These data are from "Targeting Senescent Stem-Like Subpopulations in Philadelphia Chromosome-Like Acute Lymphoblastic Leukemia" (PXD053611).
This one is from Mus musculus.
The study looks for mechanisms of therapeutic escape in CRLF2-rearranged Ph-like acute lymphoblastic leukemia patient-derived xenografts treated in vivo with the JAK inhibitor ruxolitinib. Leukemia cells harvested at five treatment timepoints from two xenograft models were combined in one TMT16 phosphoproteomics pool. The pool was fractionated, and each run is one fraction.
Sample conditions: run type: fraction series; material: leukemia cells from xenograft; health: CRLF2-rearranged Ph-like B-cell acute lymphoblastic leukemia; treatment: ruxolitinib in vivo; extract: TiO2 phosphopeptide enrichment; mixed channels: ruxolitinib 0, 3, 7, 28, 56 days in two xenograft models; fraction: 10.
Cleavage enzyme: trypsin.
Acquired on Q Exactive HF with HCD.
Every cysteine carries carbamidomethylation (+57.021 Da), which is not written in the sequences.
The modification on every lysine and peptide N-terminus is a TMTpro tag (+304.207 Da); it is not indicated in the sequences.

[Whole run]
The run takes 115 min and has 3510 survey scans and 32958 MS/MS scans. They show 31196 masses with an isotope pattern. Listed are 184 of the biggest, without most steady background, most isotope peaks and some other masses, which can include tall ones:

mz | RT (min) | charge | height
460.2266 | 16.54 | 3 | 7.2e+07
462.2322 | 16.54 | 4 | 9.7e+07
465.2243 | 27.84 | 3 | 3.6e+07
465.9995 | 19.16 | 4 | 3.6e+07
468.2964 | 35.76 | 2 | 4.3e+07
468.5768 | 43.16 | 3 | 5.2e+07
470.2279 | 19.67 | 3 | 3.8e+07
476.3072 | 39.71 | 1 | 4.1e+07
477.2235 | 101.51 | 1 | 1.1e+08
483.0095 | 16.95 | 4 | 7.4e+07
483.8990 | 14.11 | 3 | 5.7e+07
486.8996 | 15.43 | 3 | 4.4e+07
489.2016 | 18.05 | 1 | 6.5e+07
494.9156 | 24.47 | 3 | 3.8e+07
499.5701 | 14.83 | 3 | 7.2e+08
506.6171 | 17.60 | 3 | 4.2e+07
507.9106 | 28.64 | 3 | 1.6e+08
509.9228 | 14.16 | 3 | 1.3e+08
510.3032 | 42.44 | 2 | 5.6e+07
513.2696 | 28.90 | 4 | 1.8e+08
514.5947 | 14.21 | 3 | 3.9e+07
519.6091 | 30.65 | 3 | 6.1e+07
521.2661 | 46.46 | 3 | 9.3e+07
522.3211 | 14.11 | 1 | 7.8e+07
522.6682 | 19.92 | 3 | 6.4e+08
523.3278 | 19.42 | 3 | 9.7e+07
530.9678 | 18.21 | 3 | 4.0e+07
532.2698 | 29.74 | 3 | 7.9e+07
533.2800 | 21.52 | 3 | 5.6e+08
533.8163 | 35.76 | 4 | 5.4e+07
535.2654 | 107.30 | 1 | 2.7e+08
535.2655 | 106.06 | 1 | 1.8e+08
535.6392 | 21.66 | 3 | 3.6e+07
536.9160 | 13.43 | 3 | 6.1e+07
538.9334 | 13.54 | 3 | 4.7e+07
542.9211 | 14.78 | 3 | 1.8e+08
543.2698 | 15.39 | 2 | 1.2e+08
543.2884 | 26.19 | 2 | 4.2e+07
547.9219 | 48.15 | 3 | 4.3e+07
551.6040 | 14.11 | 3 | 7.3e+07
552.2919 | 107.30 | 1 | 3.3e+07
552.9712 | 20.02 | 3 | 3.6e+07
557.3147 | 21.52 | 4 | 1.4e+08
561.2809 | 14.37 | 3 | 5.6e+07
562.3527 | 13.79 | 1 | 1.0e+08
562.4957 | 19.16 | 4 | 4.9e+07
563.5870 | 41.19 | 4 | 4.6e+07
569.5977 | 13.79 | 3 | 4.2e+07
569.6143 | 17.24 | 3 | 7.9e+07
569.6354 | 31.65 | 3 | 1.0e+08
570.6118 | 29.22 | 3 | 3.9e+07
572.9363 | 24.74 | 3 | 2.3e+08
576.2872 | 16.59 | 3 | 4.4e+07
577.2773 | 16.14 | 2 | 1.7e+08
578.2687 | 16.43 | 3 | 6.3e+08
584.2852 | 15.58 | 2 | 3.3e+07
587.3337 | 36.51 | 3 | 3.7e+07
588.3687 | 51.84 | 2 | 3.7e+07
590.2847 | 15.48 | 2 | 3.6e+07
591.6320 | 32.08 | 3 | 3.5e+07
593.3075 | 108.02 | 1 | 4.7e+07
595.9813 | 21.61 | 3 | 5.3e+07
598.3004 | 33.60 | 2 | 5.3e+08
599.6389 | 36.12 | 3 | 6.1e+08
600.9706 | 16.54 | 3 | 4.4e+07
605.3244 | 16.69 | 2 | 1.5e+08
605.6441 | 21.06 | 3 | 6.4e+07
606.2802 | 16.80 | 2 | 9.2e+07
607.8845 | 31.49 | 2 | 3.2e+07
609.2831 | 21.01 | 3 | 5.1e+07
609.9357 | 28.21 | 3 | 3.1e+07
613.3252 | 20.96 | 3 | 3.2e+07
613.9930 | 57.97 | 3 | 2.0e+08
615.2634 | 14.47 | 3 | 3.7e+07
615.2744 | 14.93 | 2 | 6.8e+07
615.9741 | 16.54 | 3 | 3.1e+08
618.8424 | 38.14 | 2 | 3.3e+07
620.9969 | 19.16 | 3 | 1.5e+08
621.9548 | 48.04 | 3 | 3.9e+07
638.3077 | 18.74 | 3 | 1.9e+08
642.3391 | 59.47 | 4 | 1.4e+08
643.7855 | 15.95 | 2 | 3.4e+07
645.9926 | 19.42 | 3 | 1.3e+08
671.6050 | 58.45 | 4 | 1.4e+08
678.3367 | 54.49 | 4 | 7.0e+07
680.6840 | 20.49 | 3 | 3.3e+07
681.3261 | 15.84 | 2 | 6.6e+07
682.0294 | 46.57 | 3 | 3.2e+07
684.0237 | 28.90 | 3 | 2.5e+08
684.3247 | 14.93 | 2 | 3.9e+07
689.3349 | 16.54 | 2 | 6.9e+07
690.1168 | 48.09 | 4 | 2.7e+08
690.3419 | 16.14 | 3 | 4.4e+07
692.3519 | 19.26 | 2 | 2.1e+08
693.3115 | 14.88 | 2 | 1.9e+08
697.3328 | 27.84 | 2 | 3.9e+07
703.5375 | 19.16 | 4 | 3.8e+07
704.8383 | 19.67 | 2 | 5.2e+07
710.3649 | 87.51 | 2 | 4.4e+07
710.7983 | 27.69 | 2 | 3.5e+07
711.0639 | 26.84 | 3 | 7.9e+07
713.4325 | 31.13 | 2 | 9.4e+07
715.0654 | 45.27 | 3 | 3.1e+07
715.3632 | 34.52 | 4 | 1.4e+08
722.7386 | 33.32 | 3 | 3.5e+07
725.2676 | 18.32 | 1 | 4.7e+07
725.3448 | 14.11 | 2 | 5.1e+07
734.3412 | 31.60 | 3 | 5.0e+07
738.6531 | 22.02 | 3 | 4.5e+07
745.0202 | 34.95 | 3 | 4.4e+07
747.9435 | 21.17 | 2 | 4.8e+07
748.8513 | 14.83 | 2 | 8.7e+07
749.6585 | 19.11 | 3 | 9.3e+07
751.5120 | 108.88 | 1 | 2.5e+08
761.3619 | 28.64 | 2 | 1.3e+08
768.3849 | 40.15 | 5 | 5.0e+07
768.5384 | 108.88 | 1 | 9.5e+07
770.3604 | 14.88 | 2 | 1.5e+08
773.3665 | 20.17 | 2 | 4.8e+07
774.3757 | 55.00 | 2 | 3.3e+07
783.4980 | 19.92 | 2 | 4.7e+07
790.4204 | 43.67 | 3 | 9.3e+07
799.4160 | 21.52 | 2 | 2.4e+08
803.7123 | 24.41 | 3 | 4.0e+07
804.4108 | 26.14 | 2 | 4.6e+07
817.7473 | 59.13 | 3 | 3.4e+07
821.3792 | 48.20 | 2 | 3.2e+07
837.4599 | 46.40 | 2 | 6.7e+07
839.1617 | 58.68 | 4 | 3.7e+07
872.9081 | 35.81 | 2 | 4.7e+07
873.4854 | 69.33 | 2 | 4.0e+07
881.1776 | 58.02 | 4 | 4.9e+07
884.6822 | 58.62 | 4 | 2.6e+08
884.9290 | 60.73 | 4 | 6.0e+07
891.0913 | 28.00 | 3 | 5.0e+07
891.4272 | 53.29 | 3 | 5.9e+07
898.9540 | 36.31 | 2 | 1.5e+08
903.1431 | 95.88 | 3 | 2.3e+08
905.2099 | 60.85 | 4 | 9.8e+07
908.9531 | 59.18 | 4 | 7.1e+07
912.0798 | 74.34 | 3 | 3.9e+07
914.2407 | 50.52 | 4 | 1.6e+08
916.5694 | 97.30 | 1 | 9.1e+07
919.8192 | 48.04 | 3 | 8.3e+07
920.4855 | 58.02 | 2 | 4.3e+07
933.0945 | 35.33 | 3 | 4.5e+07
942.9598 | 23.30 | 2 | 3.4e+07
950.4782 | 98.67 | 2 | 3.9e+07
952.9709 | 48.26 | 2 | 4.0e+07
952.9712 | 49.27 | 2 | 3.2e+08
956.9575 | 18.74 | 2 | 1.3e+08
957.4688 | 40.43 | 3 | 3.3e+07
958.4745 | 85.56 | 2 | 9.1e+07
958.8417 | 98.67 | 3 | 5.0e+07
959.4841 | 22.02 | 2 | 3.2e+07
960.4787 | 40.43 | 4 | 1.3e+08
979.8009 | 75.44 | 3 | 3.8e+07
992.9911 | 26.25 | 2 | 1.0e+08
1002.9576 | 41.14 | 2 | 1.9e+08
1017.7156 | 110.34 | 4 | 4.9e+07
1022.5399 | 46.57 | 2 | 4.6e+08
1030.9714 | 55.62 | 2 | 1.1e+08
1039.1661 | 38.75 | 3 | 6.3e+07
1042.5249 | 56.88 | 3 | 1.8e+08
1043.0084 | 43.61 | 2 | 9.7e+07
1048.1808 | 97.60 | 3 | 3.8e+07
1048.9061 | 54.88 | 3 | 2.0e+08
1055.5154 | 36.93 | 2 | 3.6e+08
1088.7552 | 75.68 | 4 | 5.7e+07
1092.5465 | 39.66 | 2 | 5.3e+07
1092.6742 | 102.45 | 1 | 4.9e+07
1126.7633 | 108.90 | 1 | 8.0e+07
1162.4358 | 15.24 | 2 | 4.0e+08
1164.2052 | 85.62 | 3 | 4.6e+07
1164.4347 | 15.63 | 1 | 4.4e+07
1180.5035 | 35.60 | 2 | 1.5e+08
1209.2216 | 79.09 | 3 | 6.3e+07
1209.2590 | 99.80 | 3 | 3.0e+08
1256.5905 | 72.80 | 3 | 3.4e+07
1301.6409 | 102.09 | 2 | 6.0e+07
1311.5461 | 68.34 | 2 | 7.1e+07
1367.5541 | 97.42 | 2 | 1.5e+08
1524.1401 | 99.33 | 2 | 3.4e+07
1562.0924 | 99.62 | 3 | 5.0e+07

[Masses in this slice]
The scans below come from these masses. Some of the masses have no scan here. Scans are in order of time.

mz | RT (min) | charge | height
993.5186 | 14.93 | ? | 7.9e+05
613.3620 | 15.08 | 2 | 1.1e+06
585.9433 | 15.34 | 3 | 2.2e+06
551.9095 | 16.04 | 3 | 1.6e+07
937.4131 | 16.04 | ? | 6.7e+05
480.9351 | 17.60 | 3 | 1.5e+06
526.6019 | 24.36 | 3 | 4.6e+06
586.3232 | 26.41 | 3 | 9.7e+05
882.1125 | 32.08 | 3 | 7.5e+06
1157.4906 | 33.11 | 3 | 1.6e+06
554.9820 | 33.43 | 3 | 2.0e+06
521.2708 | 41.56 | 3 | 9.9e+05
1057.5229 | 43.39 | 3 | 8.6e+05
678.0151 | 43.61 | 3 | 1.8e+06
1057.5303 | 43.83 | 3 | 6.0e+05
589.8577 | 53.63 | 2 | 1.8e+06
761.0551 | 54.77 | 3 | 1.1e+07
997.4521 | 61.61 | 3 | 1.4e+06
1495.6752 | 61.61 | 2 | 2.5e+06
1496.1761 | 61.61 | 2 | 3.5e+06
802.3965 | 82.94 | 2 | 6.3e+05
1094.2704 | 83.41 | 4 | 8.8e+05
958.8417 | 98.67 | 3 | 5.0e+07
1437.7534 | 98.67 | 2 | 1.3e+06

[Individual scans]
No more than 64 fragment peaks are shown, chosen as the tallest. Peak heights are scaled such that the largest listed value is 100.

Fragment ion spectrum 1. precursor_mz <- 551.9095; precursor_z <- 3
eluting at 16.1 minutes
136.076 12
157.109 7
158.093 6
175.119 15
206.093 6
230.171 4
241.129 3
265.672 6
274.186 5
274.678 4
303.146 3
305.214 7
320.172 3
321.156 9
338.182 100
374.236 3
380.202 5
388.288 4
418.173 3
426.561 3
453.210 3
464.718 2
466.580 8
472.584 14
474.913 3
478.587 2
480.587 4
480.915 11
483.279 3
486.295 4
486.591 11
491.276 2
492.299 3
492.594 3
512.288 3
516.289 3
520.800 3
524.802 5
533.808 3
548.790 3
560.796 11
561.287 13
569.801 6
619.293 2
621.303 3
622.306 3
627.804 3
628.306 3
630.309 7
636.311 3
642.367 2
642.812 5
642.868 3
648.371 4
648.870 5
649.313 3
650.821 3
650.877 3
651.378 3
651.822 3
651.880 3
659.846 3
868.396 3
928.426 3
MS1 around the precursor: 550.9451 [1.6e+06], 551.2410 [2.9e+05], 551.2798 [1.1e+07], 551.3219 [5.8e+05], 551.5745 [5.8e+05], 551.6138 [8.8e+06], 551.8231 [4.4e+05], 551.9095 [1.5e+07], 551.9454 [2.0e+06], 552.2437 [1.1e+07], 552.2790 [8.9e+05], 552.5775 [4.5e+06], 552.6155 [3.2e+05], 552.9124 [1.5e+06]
Fragment ions: Y immonium 136.076 | y_1-H2O+ 157.109 | y_1-NH3+ 158.093 | y_1+ 175.119 | b_2-H3PO4++ 265.672 | intact tag 305.214 | y_2-H2O+ 320.172 | y_2-NH3+ 321.156 | y_2+ 338.182 | y_3+ 453.210 | y_7-H3PO4++ 464.718 | b_2+ 628.306 | y_7-H3PO4+ 928.426
Possible sequences:
* S[Phospho]RS[Phospho]YSRDYR - 55%
* S[Phospho]RSYS[Phospho]RDYR - 40%

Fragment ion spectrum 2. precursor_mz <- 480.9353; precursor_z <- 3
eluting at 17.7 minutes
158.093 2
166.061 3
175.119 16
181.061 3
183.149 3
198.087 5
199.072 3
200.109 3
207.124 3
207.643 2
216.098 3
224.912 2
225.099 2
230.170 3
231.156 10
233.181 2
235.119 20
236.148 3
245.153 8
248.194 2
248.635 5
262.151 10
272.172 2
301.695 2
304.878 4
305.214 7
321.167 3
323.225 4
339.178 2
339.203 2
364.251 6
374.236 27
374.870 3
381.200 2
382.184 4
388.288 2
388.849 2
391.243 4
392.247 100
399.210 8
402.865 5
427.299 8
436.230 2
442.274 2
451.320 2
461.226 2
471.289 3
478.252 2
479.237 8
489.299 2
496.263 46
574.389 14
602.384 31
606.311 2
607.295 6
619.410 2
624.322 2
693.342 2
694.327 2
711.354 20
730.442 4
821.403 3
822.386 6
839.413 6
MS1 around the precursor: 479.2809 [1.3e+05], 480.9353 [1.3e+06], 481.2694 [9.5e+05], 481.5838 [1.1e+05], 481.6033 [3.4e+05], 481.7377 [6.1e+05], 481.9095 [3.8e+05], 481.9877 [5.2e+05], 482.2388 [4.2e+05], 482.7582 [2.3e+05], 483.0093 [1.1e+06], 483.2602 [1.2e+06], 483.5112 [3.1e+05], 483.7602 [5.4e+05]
Fragment ions: y_1-NH3+ 158.093 | y_1+ 175.119 | int. QS-H2O 198.087 | y_3++ 200.109 | int. PH-CO 207.124 | int. QS 216.098 | int. HS 225.099 | int. PH 235.119 | y_4++ 248.635 | y_2+ 262.151 | intact tag 305.214 | int. PLQ 339.203 | a_1+ 364.251 | y_3-H2O+ 381.200 | y_3-NH3+ 382.184 | b_1+ 392.247 | y_3+ 399.210 | b_2-H2O+ 471.289 | y_4-H2O+ 478.252 | y_4-NH3+ 479.237 | b_2+ 489.299 | y_4+ 496.263 | a_3+ 574.389 | b_3+ 602.384 | y_5-H2O+ 606.311 | y_5-NH3+ 607.295 | y_5+ 624.322 | y_6-H2O+ 693.342 | y_6-NH3+ 694.327 | y_6+ 711.354 | b_4+ 730.442 | y_7-H2O+ 821.403 | y_7-NH3+ 822.386 | y_7+ 839.413
Possible sequences:
* SPLQSQPHSR - 99%

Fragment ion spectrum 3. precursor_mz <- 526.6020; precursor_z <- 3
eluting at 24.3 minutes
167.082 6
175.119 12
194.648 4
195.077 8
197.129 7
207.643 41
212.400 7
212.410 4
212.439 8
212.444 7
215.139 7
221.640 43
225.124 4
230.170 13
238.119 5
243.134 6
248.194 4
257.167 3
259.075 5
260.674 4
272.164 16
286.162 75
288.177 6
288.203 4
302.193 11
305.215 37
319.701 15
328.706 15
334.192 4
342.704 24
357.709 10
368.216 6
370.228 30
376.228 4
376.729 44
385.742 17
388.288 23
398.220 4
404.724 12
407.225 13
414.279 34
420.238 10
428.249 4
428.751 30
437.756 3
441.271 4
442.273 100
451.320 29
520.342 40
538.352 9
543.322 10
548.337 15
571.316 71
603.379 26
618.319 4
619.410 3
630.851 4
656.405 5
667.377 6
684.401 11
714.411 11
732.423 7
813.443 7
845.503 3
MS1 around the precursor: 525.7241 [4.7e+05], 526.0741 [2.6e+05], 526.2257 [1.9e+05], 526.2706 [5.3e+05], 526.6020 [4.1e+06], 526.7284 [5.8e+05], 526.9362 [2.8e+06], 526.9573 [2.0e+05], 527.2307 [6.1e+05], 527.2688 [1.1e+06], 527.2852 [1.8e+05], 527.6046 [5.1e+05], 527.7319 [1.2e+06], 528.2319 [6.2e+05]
Fragment ions: int. EL-CO 215.139 | b_1++ 221.640 | int. EL-H2O 225.124 | int. EL 243.134 | y_2-H3PO4++ 260.674 | b_2++ 286.162 | intact tag 305.215 | y_3-H3PO4++ 334.192 | b_3++ 342.704 | b_4-H2O++ 398.220 | b_4++ 407.225 | a_1+ 414.279 | b_1+ 442.273 | y_1+ 451.320 | y_2-H3PO4+ 520.342 | a_2+ 543.322 | b_2+ 571.316 | y_2+ 618.319 | a_3+ 656.405 | y_3-H3PO4+ 667.377 | b_3+ 684.401 | b_4+ 813.443
Possible sequences:
* HELEM[Oxidation]S[Phospho]K - 99%

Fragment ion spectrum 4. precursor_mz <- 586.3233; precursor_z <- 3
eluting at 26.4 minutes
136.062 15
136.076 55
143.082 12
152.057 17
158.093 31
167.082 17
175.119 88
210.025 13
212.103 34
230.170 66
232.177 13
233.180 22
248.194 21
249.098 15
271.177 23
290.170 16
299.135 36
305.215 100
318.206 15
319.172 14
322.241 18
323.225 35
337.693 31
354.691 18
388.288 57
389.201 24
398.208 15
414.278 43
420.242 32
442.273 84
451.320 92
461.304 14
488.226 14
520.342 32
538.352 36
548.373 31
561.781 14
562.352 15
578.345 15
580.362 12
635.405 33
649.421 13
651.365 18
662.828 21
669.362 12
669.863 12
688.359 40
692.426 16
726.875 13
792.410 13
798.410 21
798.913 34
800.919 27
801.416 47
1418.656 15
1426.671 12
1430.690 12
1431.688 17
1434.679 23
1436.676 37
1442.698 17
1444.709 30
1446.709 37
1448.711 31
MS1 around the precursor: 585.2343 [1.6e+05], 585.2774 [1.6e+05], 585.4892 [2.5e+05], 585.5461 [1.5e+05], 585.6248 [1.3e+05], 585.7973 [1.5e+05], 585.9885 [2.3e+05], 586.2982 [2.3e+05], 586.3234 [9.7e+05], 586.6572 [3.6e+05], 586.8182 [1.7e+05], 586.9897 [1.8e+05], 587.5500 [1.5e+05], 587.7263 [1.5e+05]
Fragment ions: intact tag 305.215 | y_3++ 318.206 | b_1+ 420.242 | y_1+ 451.320 | y_2-H2O+ 520.342 | y_2+ 538.352 | b_7++ 561.781 | y_3+ 635.405 | y_9++ 669.362 | y_9++ isotope 669.863 | b_3-NH3+ 688.359 | y_4+ 692.426
Possible sequences:
* DRELCSGPSK - 99%

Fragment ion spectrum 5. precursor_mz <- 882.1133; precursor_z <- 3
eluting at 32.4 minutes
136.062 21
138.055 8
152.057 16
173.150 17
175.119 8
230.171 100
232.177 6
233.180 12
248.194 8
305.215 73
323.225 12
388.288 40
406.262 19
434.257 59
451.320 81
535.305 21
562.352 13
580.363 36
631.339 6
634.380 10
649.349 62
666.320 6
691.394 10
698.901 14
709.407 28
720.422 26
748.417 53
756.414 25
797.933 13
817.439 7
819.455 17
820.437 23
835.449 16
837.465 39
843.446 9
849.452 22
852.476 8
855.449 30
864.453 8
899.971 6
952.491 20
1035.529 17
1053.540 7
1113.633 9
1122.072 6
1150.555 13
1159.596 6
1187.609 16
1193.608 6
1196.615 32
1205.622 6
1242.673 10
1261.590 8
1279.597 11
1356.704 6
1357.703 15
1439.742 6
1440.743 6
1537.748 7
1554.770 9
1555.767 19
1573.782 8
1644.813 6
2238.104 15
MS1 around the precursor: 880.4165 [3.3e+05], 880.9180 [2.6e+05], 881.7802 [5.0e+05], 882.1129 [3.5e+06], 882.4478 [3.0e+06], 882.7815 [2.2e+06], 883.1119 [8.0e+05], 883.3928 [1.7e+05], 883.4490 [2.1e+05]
Fragment ions: intact tag 305.215 | a_1+ 406.262 | b_1+ 434.257 | y_1+ 451.320 | b_2+ 535.305 | y_2-H2O+ 562.352 | y_2+ 580.363 | b_3-H2O+ 631.339 | b_6++ 634.380 | b_3+ 649.349 | y_3-H2O+ 691.394 | b_7++ 698.901 | y_3+ 709.407 | a_4+ 720.422 | b_4+ 748.417 | b_8++ 756.414 | b_9-H3PO4++ 797.933 | b_5-H2O+ 817.439 | y_4-H2O+ 819.455 | y_4-NH3+ 820.437 | b_5+ 835.449 | y_4+ 837.465 | prec-H3PO4+++ 849.452 | b_10-H3PO4++ 855.449 | y_10-H3PO4++ 899.971 | y_5+ 952.491 | y_6-H3PO4+ 1035.529 | y_7-H3PO4+ 1150.555 | y_8-H3PO4+ 1279.597
Possible sequences:
* ETNVSKEDT[Phospho]DQEEK - 99%

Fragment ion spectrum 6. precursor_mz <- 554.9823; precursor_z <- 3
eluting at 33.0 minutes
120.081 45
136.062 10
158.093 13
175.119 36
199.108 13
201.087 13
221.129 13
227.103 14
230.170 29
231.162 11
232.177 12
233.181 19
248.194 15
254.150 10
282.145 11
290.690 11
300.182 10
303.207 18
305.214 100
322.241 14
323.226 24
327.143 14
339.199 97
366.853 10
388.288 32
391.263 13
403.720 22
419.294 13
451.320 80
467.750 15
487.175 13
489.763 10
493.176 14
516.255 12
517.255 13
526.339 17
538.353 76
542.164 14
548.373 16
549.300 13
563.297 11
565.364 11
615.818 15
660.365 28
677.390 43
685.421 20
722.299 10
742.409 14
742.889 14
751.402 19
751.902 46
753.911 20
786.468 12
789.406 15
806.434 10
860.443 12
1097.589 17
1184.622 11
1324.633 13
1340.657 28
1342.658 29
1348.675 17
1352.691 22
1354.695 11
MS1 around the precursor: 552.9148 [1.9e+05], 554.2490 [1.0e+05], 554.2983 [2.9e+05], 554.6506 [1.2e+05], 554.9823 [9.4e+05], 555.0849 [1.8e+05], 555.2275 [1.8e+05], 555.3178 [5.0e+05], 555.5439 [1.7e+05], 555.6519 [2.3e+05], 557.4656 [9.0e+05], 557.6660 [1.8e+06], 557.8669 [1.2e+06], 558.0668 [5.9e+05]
Fragment ions: F immonium 120.081 | b_1++ 231.162 | intact tag 305.214 | b_3++ 339.199 | b_4++ 403.720 | y_1+ 451.320 | b_6++ 489.763 | y_2+ 538.353 | b_7++ 563.297 | b_3-NH3+ 660.365 | b_3+ 677.390 | y_3+ 685.421 | y_4+ 786.468 | b_4-NH3+ 789.406 | b_4+ 806.434 | b_5-NH3+ 860.443 | y_8-H2O+ 1184.622
Possible sequences:
* RTDEATFSK - 99%

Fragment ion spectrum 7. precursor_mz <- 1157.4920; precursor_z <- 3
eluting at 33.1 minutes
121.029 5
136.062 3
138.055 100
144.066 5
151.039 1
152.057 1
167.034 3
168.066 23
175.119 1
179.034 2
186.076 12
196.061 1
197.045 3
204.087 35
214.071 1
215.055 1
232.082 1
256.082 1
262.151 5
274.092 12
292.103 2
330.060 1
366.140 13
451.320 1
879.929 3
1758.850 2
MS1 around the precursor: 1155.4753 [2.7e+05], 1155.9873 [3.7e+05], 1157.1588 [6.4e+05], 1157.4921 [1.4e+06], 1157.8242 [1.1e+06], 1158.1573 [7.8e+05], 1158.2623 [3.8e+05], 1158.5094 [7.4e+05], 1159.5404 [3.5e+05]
Fragment ions: none
Possible sequences: unassigned

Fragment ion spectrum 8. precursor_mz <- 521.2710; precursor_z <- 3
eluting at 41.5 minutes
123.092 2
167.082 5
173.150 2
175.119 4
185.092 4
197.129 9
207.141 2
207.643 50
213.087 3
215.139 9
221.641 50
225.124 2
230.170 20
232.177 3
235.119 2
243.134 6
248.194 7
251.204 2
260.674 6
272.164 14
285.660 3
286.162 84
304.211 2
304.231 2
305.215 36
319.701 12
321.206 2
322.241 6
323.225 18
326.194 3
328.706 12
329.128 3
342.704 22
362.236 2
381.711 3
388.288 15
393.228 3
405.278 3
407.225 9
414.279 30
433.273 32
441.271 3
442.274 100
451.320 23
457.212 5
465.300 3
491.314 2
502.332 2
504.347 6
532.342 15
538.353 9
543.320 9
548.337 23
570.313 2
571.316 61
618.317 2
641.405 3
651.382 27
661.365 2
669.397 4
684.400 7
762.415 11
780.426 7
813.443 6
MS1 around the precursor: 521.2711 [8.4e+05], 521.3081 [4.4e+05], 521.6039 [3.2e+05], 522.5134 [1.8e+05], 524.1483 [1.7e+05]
Relative to scan 3, this peptide measures about 15.99 Da lighter. The peaks in common include that scan's b_2+, b_2++, b_3+, b_3++, b_4+, b_4++, y_1+ and y_2+.
Fragment ions: int. EL-CO 215.139 | b_1++ 221.641 | int. EL-H2O 225.124 | int. EL 243.134 | y_2-H3PO4++ 260.674 | b_2++ 286.162 | intact tag 305.215 | y_3-H3PO4++ 326.194 | b_3++ 342.704 | b_4++ 407.225 | a_1+ 414.279 | b_1+ 442.274 | y_1+ 451.320 | a_2+ 543.320 | b_2+ 571.316 | y_2+ 618.317 | y_3-H3PO4+ 651.382 | b_3+ 684.400 | y_4-H3PO4+ 780.426 | b_4+ 813.443
Possible sequences:
* HELEMS[Phospho]K - 99%

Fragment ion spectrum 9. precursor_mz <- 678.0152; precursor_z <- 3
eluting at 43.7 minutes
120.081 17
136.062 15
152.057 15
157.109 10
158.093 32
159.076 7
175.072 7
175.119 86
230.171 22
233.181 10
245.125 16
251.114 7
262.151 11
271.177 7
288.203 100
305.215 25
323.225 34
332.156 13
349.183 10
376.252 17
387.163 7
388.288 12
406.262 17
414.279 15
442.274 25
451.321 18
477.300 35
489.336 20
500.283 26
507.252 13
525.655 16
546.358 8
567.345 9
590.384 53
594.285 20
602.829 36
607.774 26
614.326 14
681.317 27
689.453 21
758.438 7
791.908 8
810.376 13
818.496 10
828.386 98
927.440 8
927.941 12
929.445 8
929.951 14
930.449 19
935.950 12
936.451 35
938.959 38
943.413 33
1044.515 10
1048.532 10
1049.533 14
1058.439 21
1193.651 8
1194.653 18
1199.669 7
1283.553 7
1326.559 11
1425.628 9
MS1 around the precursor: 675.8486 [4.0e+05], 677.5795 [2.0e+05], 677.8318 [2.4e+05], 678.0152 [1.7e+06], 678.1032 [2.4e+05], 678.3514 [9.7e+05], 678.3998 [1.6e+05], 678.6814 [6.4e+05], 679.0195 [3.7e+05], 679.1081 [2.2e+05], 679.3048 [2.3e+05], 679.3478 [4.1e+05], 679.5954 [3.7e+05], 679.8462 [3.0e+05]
Fragment ions: F immonium 120.081 | y_1-H2O+ 157.109 | y_1-NH3+ 158.093 | int. GT 159.076 | int. SS 175.072 | y_1+ 175.119 | y_2-NH3+ 245.125 | y_2+ 262.151 | intact tag 305.215 | y_3-NH3+ 332.156 | y_3+ 349.183 | int. RDD 387.163 | b_1+ 406.262 | b_2+ 477.300 | y_5+ 507.252 | b_3+ 590.384 | y_6+ 594.285 | b_8++ 602.829 | y_11++ 607.774 | y_7+ 681.317 | b_4+ 689.453 | b_12++ 791.908 | y_8-H2O+ 810.376 | b_5+ 818.496 | y_8+ 828.386 | y_9+ 943.413 | y_10+ 1058.439 | y_12-NH3+ 1326.559 | y_13-NH3+ 1425.628
Possible sequences:
* TALVERDDFSSGTSSR - 99%

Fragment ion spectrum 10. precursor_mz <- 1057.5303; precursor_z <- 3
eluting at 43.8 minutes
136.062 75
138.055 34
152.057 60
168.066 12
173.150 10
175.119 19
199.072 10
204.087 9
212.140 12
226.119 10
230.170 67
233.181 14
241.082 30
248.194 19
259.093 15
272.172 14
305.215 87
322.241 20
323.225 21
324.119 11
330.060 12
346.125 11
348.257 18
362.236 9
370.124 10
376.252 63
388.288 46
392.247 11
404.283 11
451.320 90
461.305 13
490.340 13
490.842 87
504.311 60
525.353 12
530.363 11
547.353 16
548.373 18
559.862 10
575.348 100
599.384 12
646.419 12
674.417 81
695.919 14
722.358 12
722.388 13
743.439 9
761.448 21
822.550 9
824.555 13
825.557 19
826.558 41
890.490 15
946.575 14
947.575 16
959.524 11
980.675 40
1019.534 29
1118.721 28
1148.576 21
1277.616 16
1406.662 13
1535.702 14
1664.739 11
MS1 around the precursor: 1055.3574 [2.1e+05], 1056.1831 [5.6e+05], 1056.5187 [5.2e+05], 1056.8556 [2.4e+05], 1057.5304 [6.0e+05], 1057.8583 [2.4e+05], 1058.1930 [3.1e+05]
Fragment ions: int. EE-H2O 241.082 | int. EE 259.093 | intact tag 305.215 | int. SEE 346.125 | a_1+ 348.257 | b_1+ 376.252 | y_1+ 451.320 | y_3++ 490.842 | b_2+ 504.311 | y_4-H3PO4++ 525.353 | int. PK 530.363 | a_3+ 547.353 | b_3+ 575.348 | a_4+ 646.419 | b_4+ 674.417 | b_5-H2O+ 743.439 | b_5+ 761.448 | b_6+ 890.490 | y_3+ 980.675 | b_7+ 1019.534 | b_8+ 1148.576 | b_9+ 1277.616 | b_10+ 1406.662 | b_11+ 1535.702 | b_12+ 1664.739
Possible sequences:
* AQAVSEEEEEEEGQSSS[Phospho]PKK - 95%

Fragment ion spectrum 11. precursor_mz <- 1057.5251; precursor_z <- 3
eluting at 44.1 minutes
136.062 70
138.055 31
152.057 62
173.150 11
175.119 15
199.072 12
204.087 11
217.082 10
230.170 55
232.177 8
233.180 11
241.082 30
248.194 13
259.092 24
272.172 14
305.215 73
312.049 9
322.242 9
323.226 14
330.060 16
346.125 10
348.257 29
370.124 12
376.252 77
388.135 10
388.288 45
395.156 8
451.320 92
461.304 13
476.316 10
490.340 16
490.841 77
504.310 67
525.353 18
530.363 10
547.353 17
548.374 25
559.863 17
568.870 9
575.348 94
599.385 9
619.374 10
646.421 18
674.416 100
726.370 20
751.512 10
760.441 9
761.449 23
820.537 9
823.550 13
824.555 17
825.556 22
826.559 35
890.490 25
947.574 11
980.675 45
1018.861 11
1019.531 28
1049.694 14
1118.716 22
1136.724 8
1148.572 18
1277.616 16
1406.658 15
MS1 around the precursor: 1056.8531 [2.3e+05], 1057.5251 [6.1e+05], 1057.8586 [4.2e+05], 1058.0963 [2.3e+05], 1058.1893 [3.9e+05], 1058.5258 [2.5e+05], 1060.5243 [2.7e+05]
Same precursor as scan 10 and at about the same time. Recurring here: that scan's b_6+, b_7+, b_8+, b_9+, b_10+, y_1+, y_3+ and y_3++.
Fragment ions: int. SE-H2O 199.072 | int. SE 217.082 | int. EE-H2O 241.082 | int. EE 259.092 | intact tag 305.215 | int. SEE 346.125 | a_1+ 348.257 | int. EEE-H2O 370.124 | b_1+ 376.252 | int. EEE 388.135 | y_1+ 451.320 | a_2+ 476.316 | y_3++ 490.841 | b_2+ 504.310 | y_4-H3PO4++ 525.353 | int. PK 530.363 | a_3+ 547.353 | y_5-H3PO4++ 568.870 | b_3+ 575.348 | a_4+ 646.421 | b_4+ 674.416 | b_5+ 761.449 | b_6+ 890.490 | y_3+ 980.675 | b_7+ 1019.531 | y_4-H3PO4+ 1049.694 | y_5-H3PO4+ 1136.724 | b_8+ 1148.572 | b_9+ 1277.616 | b_10+ 1406.658
Possible sequences:
* AQAVSEEEEEEEGQSSS[Phospho]PKK - 99%

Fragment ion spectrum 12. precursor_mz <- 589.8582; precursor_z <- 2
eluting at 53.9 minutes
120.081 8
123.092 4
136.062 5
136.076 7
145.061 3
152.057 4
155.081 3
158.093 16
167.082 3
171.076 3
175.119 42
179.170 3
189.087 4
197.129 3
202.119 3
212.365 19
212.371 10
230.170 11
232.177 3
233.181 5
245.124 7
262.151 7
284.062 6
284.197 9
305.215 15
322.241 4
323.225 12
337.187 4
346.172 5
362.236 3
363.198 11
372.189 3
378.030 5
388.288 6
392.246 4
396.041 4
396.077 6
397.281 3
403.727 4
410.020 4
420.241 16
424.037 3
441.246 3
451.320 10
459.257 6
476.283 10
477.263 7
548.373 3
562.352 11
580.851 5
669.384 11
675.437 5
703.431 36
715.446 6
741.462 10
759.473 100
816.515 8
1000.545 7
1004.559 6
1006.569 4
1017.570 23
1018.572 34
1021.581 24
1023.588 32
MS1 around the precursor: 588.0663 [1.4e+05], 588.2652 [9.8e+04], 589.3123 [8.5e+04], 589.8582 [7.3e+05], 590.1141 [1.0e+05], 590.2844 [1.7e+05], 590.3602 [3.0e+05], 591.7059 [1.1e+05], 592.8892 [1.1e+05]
Fragment ions: y_1-NH3+ 158.093 | int. TS-H2O 171.076 | y_1+ 175.119 | int. TS 189.087 | y_2-NH3+ 245.124 | y_2+ 262.151 | int. GLI 284.197 | intact tag 305.215 | y_3-NH3+ 346.172 | y_3+ 363.198 | a_1+ 392.246 | int. GLIL 397.281 | b_1+ 420.241 | b_2-H2O+ 459.257 | y_4+ 476.283 | b_2+ 477.263 | a_3+ 562.352 | prec-H2O++ 580.851 | a_4+ 675.437 | b_4+ 703.431 | y_7-H2O+ 741.462 | y_7+ 759.473 | b_5+ 816.515
Possible sequences:
* DGLILTSR - 99%

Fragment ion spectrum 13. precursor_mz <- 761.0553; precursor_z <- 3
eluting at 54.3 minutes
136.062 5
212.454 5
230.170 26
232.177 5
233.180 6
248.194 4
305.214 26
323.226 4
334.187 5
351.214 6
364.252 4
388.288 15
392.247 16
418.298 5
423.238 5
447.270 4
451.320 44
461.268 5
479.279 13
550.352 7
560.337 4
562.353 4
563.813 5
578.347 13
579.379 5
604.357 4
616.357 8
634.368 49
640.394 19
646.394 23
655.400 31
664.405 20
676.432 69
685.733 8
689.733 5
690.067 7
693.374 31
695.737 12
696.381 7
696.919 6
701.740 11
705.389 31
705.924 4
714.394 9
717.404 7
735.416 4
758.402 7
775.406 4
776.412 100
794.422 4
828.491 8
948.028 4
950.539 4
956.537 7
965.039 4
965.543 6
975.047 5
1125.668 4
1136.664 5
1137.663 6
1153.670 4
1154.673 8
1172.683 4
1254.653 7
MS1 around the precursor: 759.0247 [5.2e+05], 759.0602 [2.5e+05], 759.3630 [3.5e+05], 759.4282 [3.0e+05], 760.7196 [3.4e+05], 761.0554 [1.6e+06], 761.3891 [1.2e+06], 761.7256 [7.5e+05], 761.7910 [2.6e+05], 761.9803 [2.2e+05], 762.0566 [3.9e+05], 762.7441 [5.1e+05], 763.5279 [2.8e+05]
Fragment ions: intact tag 305.214 | int. PPR 351.214 | a_1+ 364.252 | b_1+ 392.247 | y_1+ 451.320 | b_2-H2O+ 461.268 | b_2+ 479.279 | a_3+ 550.352 | b_3-H2O+ 560.337 | y_2-NH3+ 562.353 | b_8-H3PO4++ 563.813 | b_3+ 578.347 | y_2+ 579.379 | y_9-H3PO4++ 655.400 | y_3+ 676.432 | b_4+ 693.374 | b_5-H3PO4+ 776.412
Possible sequences:
* SSVDT[Phospho]PPRLST[Phospho]PQK - 75%
* SSVDT[Phospho]PPRLS[Phospho]TPQK - 25%

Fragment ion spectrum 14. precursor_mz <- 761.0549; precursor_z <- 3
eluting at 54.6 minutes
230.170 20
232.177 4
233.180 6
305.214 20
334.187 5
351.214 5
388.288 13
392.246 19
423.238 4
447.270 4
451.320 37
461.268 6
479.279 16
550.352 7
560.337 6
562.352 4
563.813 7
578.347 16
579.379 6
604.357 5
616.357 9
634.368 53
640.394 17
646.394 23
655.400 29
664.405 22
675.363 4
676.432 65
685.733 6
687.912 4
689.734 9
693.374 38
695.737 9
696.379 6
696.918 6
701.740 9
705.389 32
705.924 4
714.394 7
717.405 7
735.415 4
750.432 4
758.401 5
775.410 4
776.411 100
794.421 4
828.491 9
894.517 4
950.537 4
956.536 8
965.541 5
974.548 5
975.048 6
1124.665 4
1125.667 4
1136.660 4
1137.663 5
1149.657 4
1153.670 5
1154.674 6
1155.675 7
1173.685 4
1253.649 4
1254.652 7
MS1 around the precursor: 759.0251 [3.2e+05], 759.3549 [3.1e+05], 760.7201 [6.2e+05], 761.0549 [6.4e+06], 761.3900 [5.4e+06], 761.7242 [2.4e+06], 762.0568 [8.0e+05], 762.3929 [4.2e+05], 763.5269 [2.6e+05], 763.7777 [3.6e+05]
Fragment ions: intact tag 305.214 | int. PPR 351.214 | b_1+ 392.246 | y_1+ 451.320 | b_2-H2O+ 461.268 | b_2+ 479.279 | a_3+ 550.352 | b_3-H2O+ 560.337 | y_2-NH3+ 562.352 | b_8-H3PO4++ 563.813 | b_3+ 578.347 | y_2+ 579.379 | y_9-H3PO4++ 655.400 | b_4-H2O+ 675.363 | y_3+ 676.432 | b_4+ 693.374 | b_5-H3PO4+ 776.411
Possible sequences:
* SSVDT[Phospho]PPRLST[Phospho]PQK - 75%
* SSVDT[Phospho]PPRLS[Phospho]TPQK - 20%

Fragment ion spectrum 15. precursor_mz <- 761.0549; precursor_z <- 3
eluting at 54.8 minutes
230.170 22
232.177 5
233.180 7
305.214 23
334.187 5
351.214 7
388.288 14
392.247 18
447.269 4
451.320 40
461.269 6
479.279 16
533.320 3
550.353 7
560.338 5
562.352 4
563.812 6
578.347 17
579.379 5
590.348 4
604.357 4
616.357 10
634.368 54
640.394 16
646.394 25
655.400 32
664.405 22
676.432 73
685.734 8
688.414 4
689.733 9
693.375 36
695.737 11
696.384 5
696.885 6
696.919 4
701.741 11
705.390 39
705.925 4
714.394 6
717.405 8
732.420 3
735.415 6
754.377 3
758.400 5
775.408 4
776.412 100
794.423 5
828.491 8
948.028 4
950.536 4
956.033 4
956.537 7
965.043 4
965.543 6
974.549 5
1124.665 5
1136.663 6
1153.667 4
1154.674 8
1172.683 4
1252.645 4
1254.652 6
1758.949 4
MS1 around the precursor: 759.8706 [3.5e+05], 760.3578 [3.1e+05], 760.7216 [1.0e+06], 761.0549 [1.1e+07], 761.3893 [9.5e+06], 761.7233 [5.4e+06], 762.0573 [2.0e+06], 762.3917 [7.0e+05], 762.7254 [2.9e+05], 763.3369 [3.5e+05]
Fragment ions: intact tag 305.214 | int. PPR 351.214 | b_1+ 392.247 | y_1+ 451.320 | b_2-H2O+ 461.269 | b_2+ 479.279 | a_3+ 550.353 | b_3-H2O+ 560.338 | y_2-NH3+ 562.352 | b_8-H3PO4++ 563.812 | b_3+ 578.347 | y_2+ 579.379 | y_9-H3PO4++ 655.400 | y_3+ 676.432 | b_4+ 693.375 | b_11-H3PO4++ 754.377 | b_5-H3PO4+ 776.412
Possible sequences:
* SSVDT[Phospho]PPRLST[Phospho]PQK - 75%
* SSVDT[Phospho]PPRLS[Phospho]TPQK - 20%

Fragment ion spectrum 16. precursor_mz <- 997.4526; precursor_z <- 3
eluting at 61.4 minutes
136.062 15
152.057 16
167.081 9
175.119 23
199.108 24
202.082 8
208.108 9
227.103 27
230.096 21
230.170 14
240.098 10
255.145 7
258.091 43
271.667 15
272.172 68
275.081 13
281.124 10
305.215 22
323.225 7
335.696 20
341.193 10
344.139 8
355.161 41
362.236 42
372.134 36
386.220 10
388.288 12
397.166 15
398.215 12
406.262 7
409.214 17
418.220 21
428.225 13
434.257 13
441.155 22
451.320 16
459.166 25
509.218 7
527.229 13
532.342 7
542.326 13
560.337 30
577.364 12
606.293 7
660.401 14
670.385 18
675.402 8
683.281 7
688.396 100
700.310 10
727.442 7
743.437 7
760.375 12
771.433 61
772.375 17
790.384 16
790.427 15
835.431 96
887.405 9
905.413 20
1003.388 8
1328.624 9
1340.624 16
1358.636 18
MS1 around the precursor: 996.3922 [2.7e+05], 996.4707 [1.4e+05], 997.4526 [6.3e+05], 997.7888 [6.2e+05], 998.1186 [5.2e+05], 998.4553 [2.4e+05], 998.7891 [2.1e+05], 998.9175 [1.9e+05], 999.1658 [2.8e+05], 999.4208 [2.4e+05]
Fragment ions: y_1+ 175.119 | y_2-NH3+ 255.145 | y_2+ 272.172 | intact tag 305.215 | y_3-H3PO4+ 341.193 | int. QPE 355.161 | b_1+ 362.236 | int. PCN 372.134 | y_4-H3PO4+ 428.225 | int. PCNS 459.166 | a_3+ 532.342 | b_3-H2O+ 542.326 | b_3+ 560.337 | a_4+ 660.401 | b_4-H2O+ 670.385 | b_4+ 688.396 | int. PCNSLQ 700.310 | b_5-CH4SO+ 771.433 | y_7-H3PO4+ 790.384 | b_5+ 835.431 | y_8-H3PO4+ 905.413 | y_8+ 1003.388 | y_12-H3PO4+ 1358.636
Possible sequences:
* GPTQM[Oxidation]PCNSLQPEQVDSFQSS[Phospho]PR - 95%

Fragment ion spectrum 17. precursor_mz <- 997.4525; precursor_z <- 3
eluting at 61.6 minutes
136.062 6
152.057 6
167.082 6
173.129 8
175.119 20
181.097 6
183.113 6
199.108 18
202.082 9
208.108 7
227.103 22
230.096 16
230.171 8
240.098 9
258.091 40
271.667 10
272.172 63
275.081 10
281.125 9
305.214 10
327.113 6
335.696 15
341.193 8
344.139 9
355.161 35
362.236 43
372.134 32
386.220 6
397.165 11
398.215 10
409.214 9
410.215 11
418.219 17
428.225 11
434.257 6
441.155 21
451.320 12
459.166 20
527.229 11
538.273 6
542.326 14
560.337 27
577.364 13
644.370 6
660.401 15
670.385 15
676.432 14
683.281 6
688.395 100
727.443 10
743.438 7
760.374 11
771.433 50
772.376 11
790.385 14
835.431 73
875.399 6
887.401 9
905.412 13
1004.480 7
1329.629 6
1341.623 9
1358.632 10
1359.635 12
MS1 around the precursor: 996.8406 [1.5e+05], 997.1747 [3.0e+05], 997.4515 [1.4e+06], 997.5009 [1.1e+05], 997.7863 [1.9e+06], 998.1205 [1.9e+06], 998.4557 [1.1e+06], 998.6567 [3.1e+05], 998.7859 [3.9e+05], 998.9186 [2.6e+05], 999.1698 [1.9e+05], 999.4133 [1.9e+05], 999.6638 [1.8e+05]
Same precursor as scan 16 and at about the same time. Shared peaks include scan 16's b_1+, b_3+, b_4+, b_5+, y_1+ and y_2+.
Fragment ions: y_1+ 175.119 | y_2+ 272.172 | intact tag 305.214 | y_3-H3PO4+ 341.193 | int. QPE 355.161 | b_1+ 362.236 | int. PCN 372.134 | y_4-H3PO4+ 428.225 | int. PCNS 459.166 | b_3-H2O+ 542.326 | b_3+ 560.337 | a_4+ 660.401 | b_4-H2O+ 670.385 | b_4+ 688.395 | b_5-CH4SO+ 771.433 | y_7-H3PO4+ 790.385 | b_5+ 835.431 | y_8-H3PO4+ 905.412 | y_9-H3PO4+ 1004.480 | y_12-H3PO4+ 1358.632 | y_12-H3PO4+ isotope 1359.635
Possible sequences:
* GPTQM[Oxidation]PCNSLQPEQVDSFQSS[Phospho]PR - 95%

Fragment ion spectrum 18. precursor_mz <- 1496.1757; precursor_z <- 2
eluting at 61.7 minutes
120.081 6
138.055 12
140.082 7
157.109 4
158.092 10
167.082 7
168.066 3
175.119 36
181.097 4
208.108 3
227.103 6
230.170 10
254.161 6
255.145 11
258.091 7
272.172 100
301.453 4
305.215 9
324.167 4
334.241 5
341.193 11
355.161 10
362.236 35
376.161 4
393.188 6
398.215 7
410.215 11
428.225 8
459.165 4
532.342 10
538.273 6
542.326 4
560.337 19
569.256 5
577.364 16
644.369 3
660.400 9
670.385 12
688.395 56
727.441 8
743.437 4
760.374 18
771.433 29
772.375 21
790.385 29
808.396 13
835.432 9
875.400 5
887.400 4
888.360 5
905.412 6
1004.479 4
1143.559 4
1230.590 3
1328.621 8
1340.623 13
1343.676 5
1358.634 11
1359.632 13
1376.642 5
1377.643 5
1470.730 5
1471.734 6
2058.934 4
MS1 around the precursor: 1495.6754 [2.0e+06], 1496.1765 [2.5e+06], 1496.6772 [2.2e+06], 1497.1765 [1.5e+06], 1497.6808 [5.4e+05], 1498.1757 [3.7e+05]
Fragment ions: F immonium 120.081 | y_1-H2O+ 157.109 | y_1-NH3+ 158.092 | y_1+ 175.119 | int. PE 227.103 | y_2-H2O+ 254.161 | y_2-NH3+ 255.145 | int. PC 258.091 | y_2+ 272.172 | intact tag 305.215 | a_1+ 334.241 | y_3-H3PO4+ 341.193 | int. QPE 355.161 | b_1+ 362.236 | y_4-H3PO4+ 428.225 | int. PCNS 459.165 | a_3+ 532.342 | b_3-H2O+ 542.326 | b_3+ 560.337 | int. PEQVD 569.256 | a_4+ 660.400 | b_4-H2O+ 670.385 | b_4+ 688.395 | b_5-CH4SO+ 771.433 | y_7-H3PO4+ 790.385 | b_5+ 835.432 | y_7+ 888.360 | y_8-H3PO4+ 905.412 | y_9-H3PO4+ 1004.479 | y_12-H3PO4+ 1358.634 | y_12-H3PO4+ isotope 1359.632 | b_11-CH4SO+ 1470.730 | b_11-CH4SO+ isotope 1471.734
Possible sequences:
* GPTQM[Oxidation]PCNSLQPEQVDSFQSS[Phospho]PR isolated at M+1 - 95%

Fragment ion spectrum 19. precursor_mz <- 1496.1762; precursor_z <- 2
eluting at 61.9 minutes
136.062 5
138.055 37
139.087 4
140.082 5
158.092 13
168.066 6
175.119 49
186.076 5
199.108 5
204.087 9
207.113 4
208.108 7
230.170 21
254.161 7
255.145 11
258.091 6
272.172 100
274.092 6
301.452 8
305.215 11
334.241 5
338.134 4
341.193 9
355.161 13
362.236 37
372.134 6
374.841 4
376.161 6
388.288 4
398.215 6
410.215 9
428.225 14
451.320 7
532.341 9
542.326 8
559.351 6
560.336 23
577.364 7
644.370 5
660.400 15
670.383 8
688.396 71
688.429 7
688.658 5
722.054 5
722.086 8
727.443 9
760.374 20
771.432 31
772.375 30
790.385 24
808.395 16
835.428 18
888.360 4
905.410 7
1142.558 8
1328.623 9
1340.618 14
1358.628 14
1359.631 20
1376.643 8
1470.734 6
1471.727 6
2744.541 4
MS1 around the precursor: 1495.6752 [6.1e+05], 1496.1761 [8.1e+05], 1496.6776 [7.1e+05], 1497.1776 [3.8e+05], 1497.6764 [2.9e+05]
Fragment ions: y_1-NH3+ 158.092 | y_1+ 175.119 | int. PT 199.108 | y_2-H2O+ 254.161 | y_2-NH3+ 255.145 | int. PC 258.091 | y_2+ 272.172 | intact tag 305.215 | a_1+ 334.241 | y_3-H3PO4+ 341.193 | int. QPE 355.161 | b_1+ 362.236 | int. PCN 372.134 | y_4-H3PO4+ 428.225 | a_3+ 532.341 | b_3-H2O+ 542.326 | b_3+ 560.336 | a_4+ 660.400 | b_4-H2O+ 670.383 | b_4+ 688.396 | b_5-CH4SO+ 771.432 | y_7-H3PO4+ 790.385 | b_5+ 835.428 | y_7+ 888.360 | y_8-H3PO4+ 905.410 | b_8-CH4SO+ 1142.558 | y_12-H3PO4+ 1358.628 | y_12-H3PO4+ isotope 1359.631 | b_11-CH4SO+ 1470.734 | b_11-CH4SO+ isotope 1471.727
Possible sequences:
* GPTQM[Oxidation]PCNSLQPEQVDSFQSS[Phospho]PR isolated at M+1 - 95%

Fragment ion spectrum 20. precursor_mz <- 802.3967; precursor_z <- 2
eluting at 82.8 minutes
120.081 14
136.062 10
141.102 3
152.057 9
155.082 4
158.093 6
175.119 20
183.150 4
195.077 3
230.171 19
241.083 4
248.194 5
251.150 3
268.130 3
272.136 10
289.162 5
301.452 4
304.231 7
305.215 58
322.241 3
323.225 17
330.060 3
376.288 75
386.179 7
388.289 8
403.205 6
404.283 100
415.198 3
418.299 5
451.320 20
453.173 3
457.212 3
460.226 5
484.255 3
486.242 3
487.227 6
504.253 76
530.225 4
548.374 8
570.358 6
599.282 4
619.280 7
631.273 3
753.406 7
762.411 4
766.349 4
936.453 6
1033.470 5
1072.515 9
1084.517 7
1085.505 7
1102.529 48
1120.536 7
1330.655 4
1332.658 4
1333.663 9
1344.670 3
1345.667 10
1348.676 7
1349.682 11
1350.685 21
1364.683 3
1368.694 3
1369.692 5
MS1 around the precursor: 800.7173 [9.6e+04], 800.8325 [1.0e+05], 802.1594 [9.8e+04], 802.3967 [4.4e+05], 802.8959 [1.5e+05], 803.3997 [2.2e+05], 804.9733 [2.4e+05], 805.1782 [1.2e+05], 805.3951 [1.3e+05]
Fragment ions: F immonium 120.081 | y_1-NH3+ 158.093 | y_1+ 175.119 | y_2-NH3+ 272.136 | y_2+ 289.162 | intact tag 305.215 | a_1+ 376.288 | y_3-NH3+ 386.179 | y_3+ 403.205 | b_1+ 404.283 | y_4-H2O+ 486.242 | y_4-NH3+ 487.227 | y_4+ 504.253 | b_3-H3PO4+ 570.358 | y_5+ 619.280 | prec-H3PO4++ 753.406 | y_6+ 766.349 | y_8+ 936.453 | y_10-H3PO4+ 1102.529
Possible sequences:
* VPS[Phospho]GLFDTNNR - 99%

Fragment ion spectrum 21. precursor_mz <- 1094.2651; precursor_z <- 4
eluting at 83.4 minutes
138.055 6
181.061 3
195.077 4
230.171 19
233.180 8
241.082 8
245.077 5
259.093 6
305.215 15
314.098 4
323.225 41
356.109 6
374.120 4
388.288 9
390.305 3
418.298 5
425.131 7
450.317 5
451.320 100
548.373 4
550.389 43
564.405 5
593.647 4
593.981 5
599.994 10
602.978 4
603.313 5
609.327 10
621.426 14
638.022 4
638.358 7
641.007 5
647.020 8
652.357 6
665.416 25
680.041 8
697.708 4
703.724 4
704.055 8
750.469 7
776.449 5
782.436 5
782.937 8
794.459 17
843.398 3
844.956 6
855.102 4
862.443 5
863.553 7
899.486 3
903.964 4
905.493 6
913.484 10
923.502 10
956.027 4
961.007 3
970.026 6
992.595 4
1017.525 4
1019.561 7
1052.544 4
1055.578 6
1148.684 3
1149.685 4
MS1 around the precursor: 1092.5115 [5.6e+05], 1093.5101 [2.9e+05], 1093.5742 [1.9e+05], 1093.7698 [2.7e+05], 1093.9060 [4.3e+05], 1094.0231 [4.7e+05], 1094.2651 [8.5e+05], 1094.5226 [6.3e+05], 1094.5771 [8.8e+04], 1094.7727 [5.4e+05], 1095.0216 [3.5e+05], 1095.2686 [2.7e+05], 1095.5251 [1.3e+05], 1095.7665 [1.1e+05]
Fragment ions: none
Possible sequences: unassigned

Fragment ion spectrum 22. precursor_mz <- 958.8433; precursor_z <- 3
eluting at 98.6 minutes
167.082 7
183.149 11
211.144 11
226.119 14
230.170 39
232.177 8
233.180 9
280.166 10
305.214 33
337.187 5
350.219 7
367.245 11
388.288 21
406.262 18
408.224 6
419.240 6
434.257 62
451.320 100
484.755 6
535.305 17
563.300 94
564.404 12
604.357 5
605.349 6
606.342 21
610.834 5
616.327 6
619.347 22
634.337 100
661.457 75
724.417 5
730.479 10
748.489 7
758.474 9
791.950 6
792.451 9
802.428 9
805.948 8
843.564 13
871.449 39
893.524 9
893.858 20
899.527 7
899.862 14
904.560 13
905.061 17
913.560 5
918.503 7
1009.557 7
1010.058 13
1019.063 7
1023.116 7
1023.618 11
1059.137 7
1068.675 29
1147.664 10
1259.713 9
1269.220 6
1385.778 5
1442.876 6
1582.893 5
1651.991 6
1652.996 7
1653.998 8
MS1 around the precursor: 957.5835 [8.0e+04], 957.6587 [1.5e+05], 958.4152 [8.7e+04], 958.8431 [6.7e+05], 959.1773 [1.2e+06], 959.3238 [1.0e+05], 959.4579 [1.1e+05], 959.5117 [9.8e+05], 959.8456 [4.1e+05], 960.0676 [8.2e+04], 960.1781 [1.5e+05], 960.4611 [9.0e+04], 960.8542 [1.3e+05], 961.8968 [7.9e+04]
Fragment ions: int. PL-CO 183.149 | int. PL 211.144 | int. PQ 226.119 | intact tag 305.214 | int. PLR 367.245 | a_1+ 406.262 | b_1+ 434.257 | y_1+ 451.320 | y_6++ 535.305 | b_2+ 563.300 | y_2+ 564.404 | a_3+ 606.342 | b_3-H2O+ 616.327 | b_9-H3PO4++ 619.347 | b_3+ 634.337 | y_3+ 661.457 | b_11-H3PO4++ 724.417 | y_4-H3PO4+ 730.479 | b_5+ 802.428 | b_12-H3PO4++ 805.948 | y_5-H3PO4+ 843.564 | b_6-H3PO4+ 871.449 | y_13-H3PO4++ 904.560 | y_13-H3PO4++ isotope 905.061 | b_14-H3PO4++ 918.503 | y_7-H3PO4+ 1068.675
Possible sequences:
* EEAPAS[Phospho]PLRPLYPQIS[Phospho]PLK - 99%

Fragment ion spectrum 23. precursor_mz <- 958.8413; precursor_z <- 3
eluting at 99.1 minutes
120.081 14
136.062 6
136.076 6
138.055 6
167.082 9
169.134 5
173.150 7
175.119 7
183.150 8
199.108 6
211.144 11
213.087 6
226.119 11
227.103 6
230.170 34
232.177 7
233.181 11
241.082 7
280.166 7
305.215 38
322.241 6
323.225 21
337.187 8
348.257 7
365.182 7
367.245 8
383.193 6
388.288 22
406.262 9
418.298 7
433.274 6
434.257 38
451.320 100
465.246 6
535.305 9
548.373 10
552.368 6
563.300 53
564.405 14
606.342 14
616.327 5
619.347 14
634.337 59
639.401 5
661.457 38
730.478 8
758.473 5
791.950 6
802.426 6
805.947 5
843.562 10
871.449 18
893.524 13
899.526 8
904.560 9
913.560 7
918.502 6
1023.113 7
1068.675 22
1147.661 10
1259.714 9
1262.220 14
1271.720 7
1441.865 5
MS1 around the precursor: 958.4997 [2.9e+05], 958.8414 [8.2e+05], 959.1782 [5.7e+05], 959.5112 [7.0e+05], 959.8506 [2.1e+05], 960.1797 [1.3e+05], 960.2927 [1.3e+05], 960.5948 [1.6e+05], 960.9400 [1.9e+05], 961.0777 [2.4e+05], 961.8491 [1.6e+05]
Same precursor as scan 22. Shared peaks include that scan's b_1+, b_2+, b_3+, b_5+, y_1+, y_2+, y_3+ and y_6++.
Fragment ions: Y immonium 136.076 | int. PL-CO 183.150 | int. PL 211.144 | int. PQ 226.119 | intact tag 305.215 | int. PLR 367.245 | a_1+ 406.262 | b_1+ 434.257 | y_1+ 451.320 | y_6++ 535.305 | b_2+ 563.300 | y_2+ 564.405 | a_3+ 606.342 | b_3-H2O+ 616.327 | b_9-H3PO4++ 619.347 | b_3+ 634.337 | y_3+ 661.457 | y_4-H3PO4+ 730.478 | b_5+ 802.426 | b_12-H3PO4++ 805.947 | y_5-H3PO4+ 843.562 | b_6-H3PO4+ 871.449 | y_13-H3PO4++ 904.560 | b_14-H3PO4++ 918.502 | y_7-H3PO4+ 1068.675 | y_10-H3PO4+ 1441.865
Possible sequences:
* EEAPAS[Phospho]PLRPLYPQIS[Phospho]PLK - 99%

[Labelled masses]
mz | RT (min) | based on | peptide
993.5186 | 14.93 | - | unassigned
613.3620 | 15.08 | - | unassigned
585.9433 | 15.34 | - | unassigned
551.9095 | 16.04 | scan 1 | S[Phospho]RS[Phospho]YSRDYR (site uncertain)
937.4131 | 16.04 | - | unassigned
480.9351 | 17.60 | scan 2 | SPLQSQPHSR
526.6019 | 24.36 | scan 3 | HELEM[Oxidation]S[Phospho]K
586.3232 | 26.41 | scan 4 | DRELCSGPSK
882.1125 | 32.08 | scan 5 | ETNVSKEDT[Phospho]DQEEK
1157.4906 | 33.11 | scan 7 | unassigned
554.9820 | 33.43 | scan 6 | RTDEATFSK
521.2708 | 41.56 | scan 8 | HELEMS[Phospho]K
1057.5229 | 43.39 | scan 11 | AQAVSEEEEEEEGQSSS[Phospho]PKK
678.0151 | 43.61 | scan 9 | TALVERDDFSSGTSSR
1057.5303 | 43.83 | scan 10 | AQAVSEEEEEEEGQSSS[Phospho]PKK
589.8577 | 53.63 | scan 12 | DGLILTSR
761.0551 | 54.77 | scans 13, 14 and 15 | SSVDT[Phospho]PPRLST[Phospho]PQK (site uncertain)
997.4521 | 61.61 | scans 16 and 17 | GPTQM[Oxidation]PCNSLQPEQVDSFQSS[Phospho]PR
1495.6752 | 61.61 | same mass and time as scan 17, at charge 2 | GPTQM[Oxidation]PCNSLQPEQVDSFQSS[Phospho]PR
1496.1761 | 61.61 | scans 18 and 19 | GPTQM[Oxidation]PCNSLQPEQVDSFQSS[Phospho]PR isolated at M+1
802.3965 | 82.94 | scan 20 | VPS[Phospho]GLFDTNNR
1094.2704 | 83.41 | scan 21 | unassigned
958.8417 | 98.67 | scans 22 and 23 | EEAPAS[Phospho]PLRPLYPQIS[Phospho]PLK
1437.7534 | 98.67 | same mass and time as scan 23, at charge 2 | EEAPAS[Phospho]PLRPLYPQIS[Phospho]PLK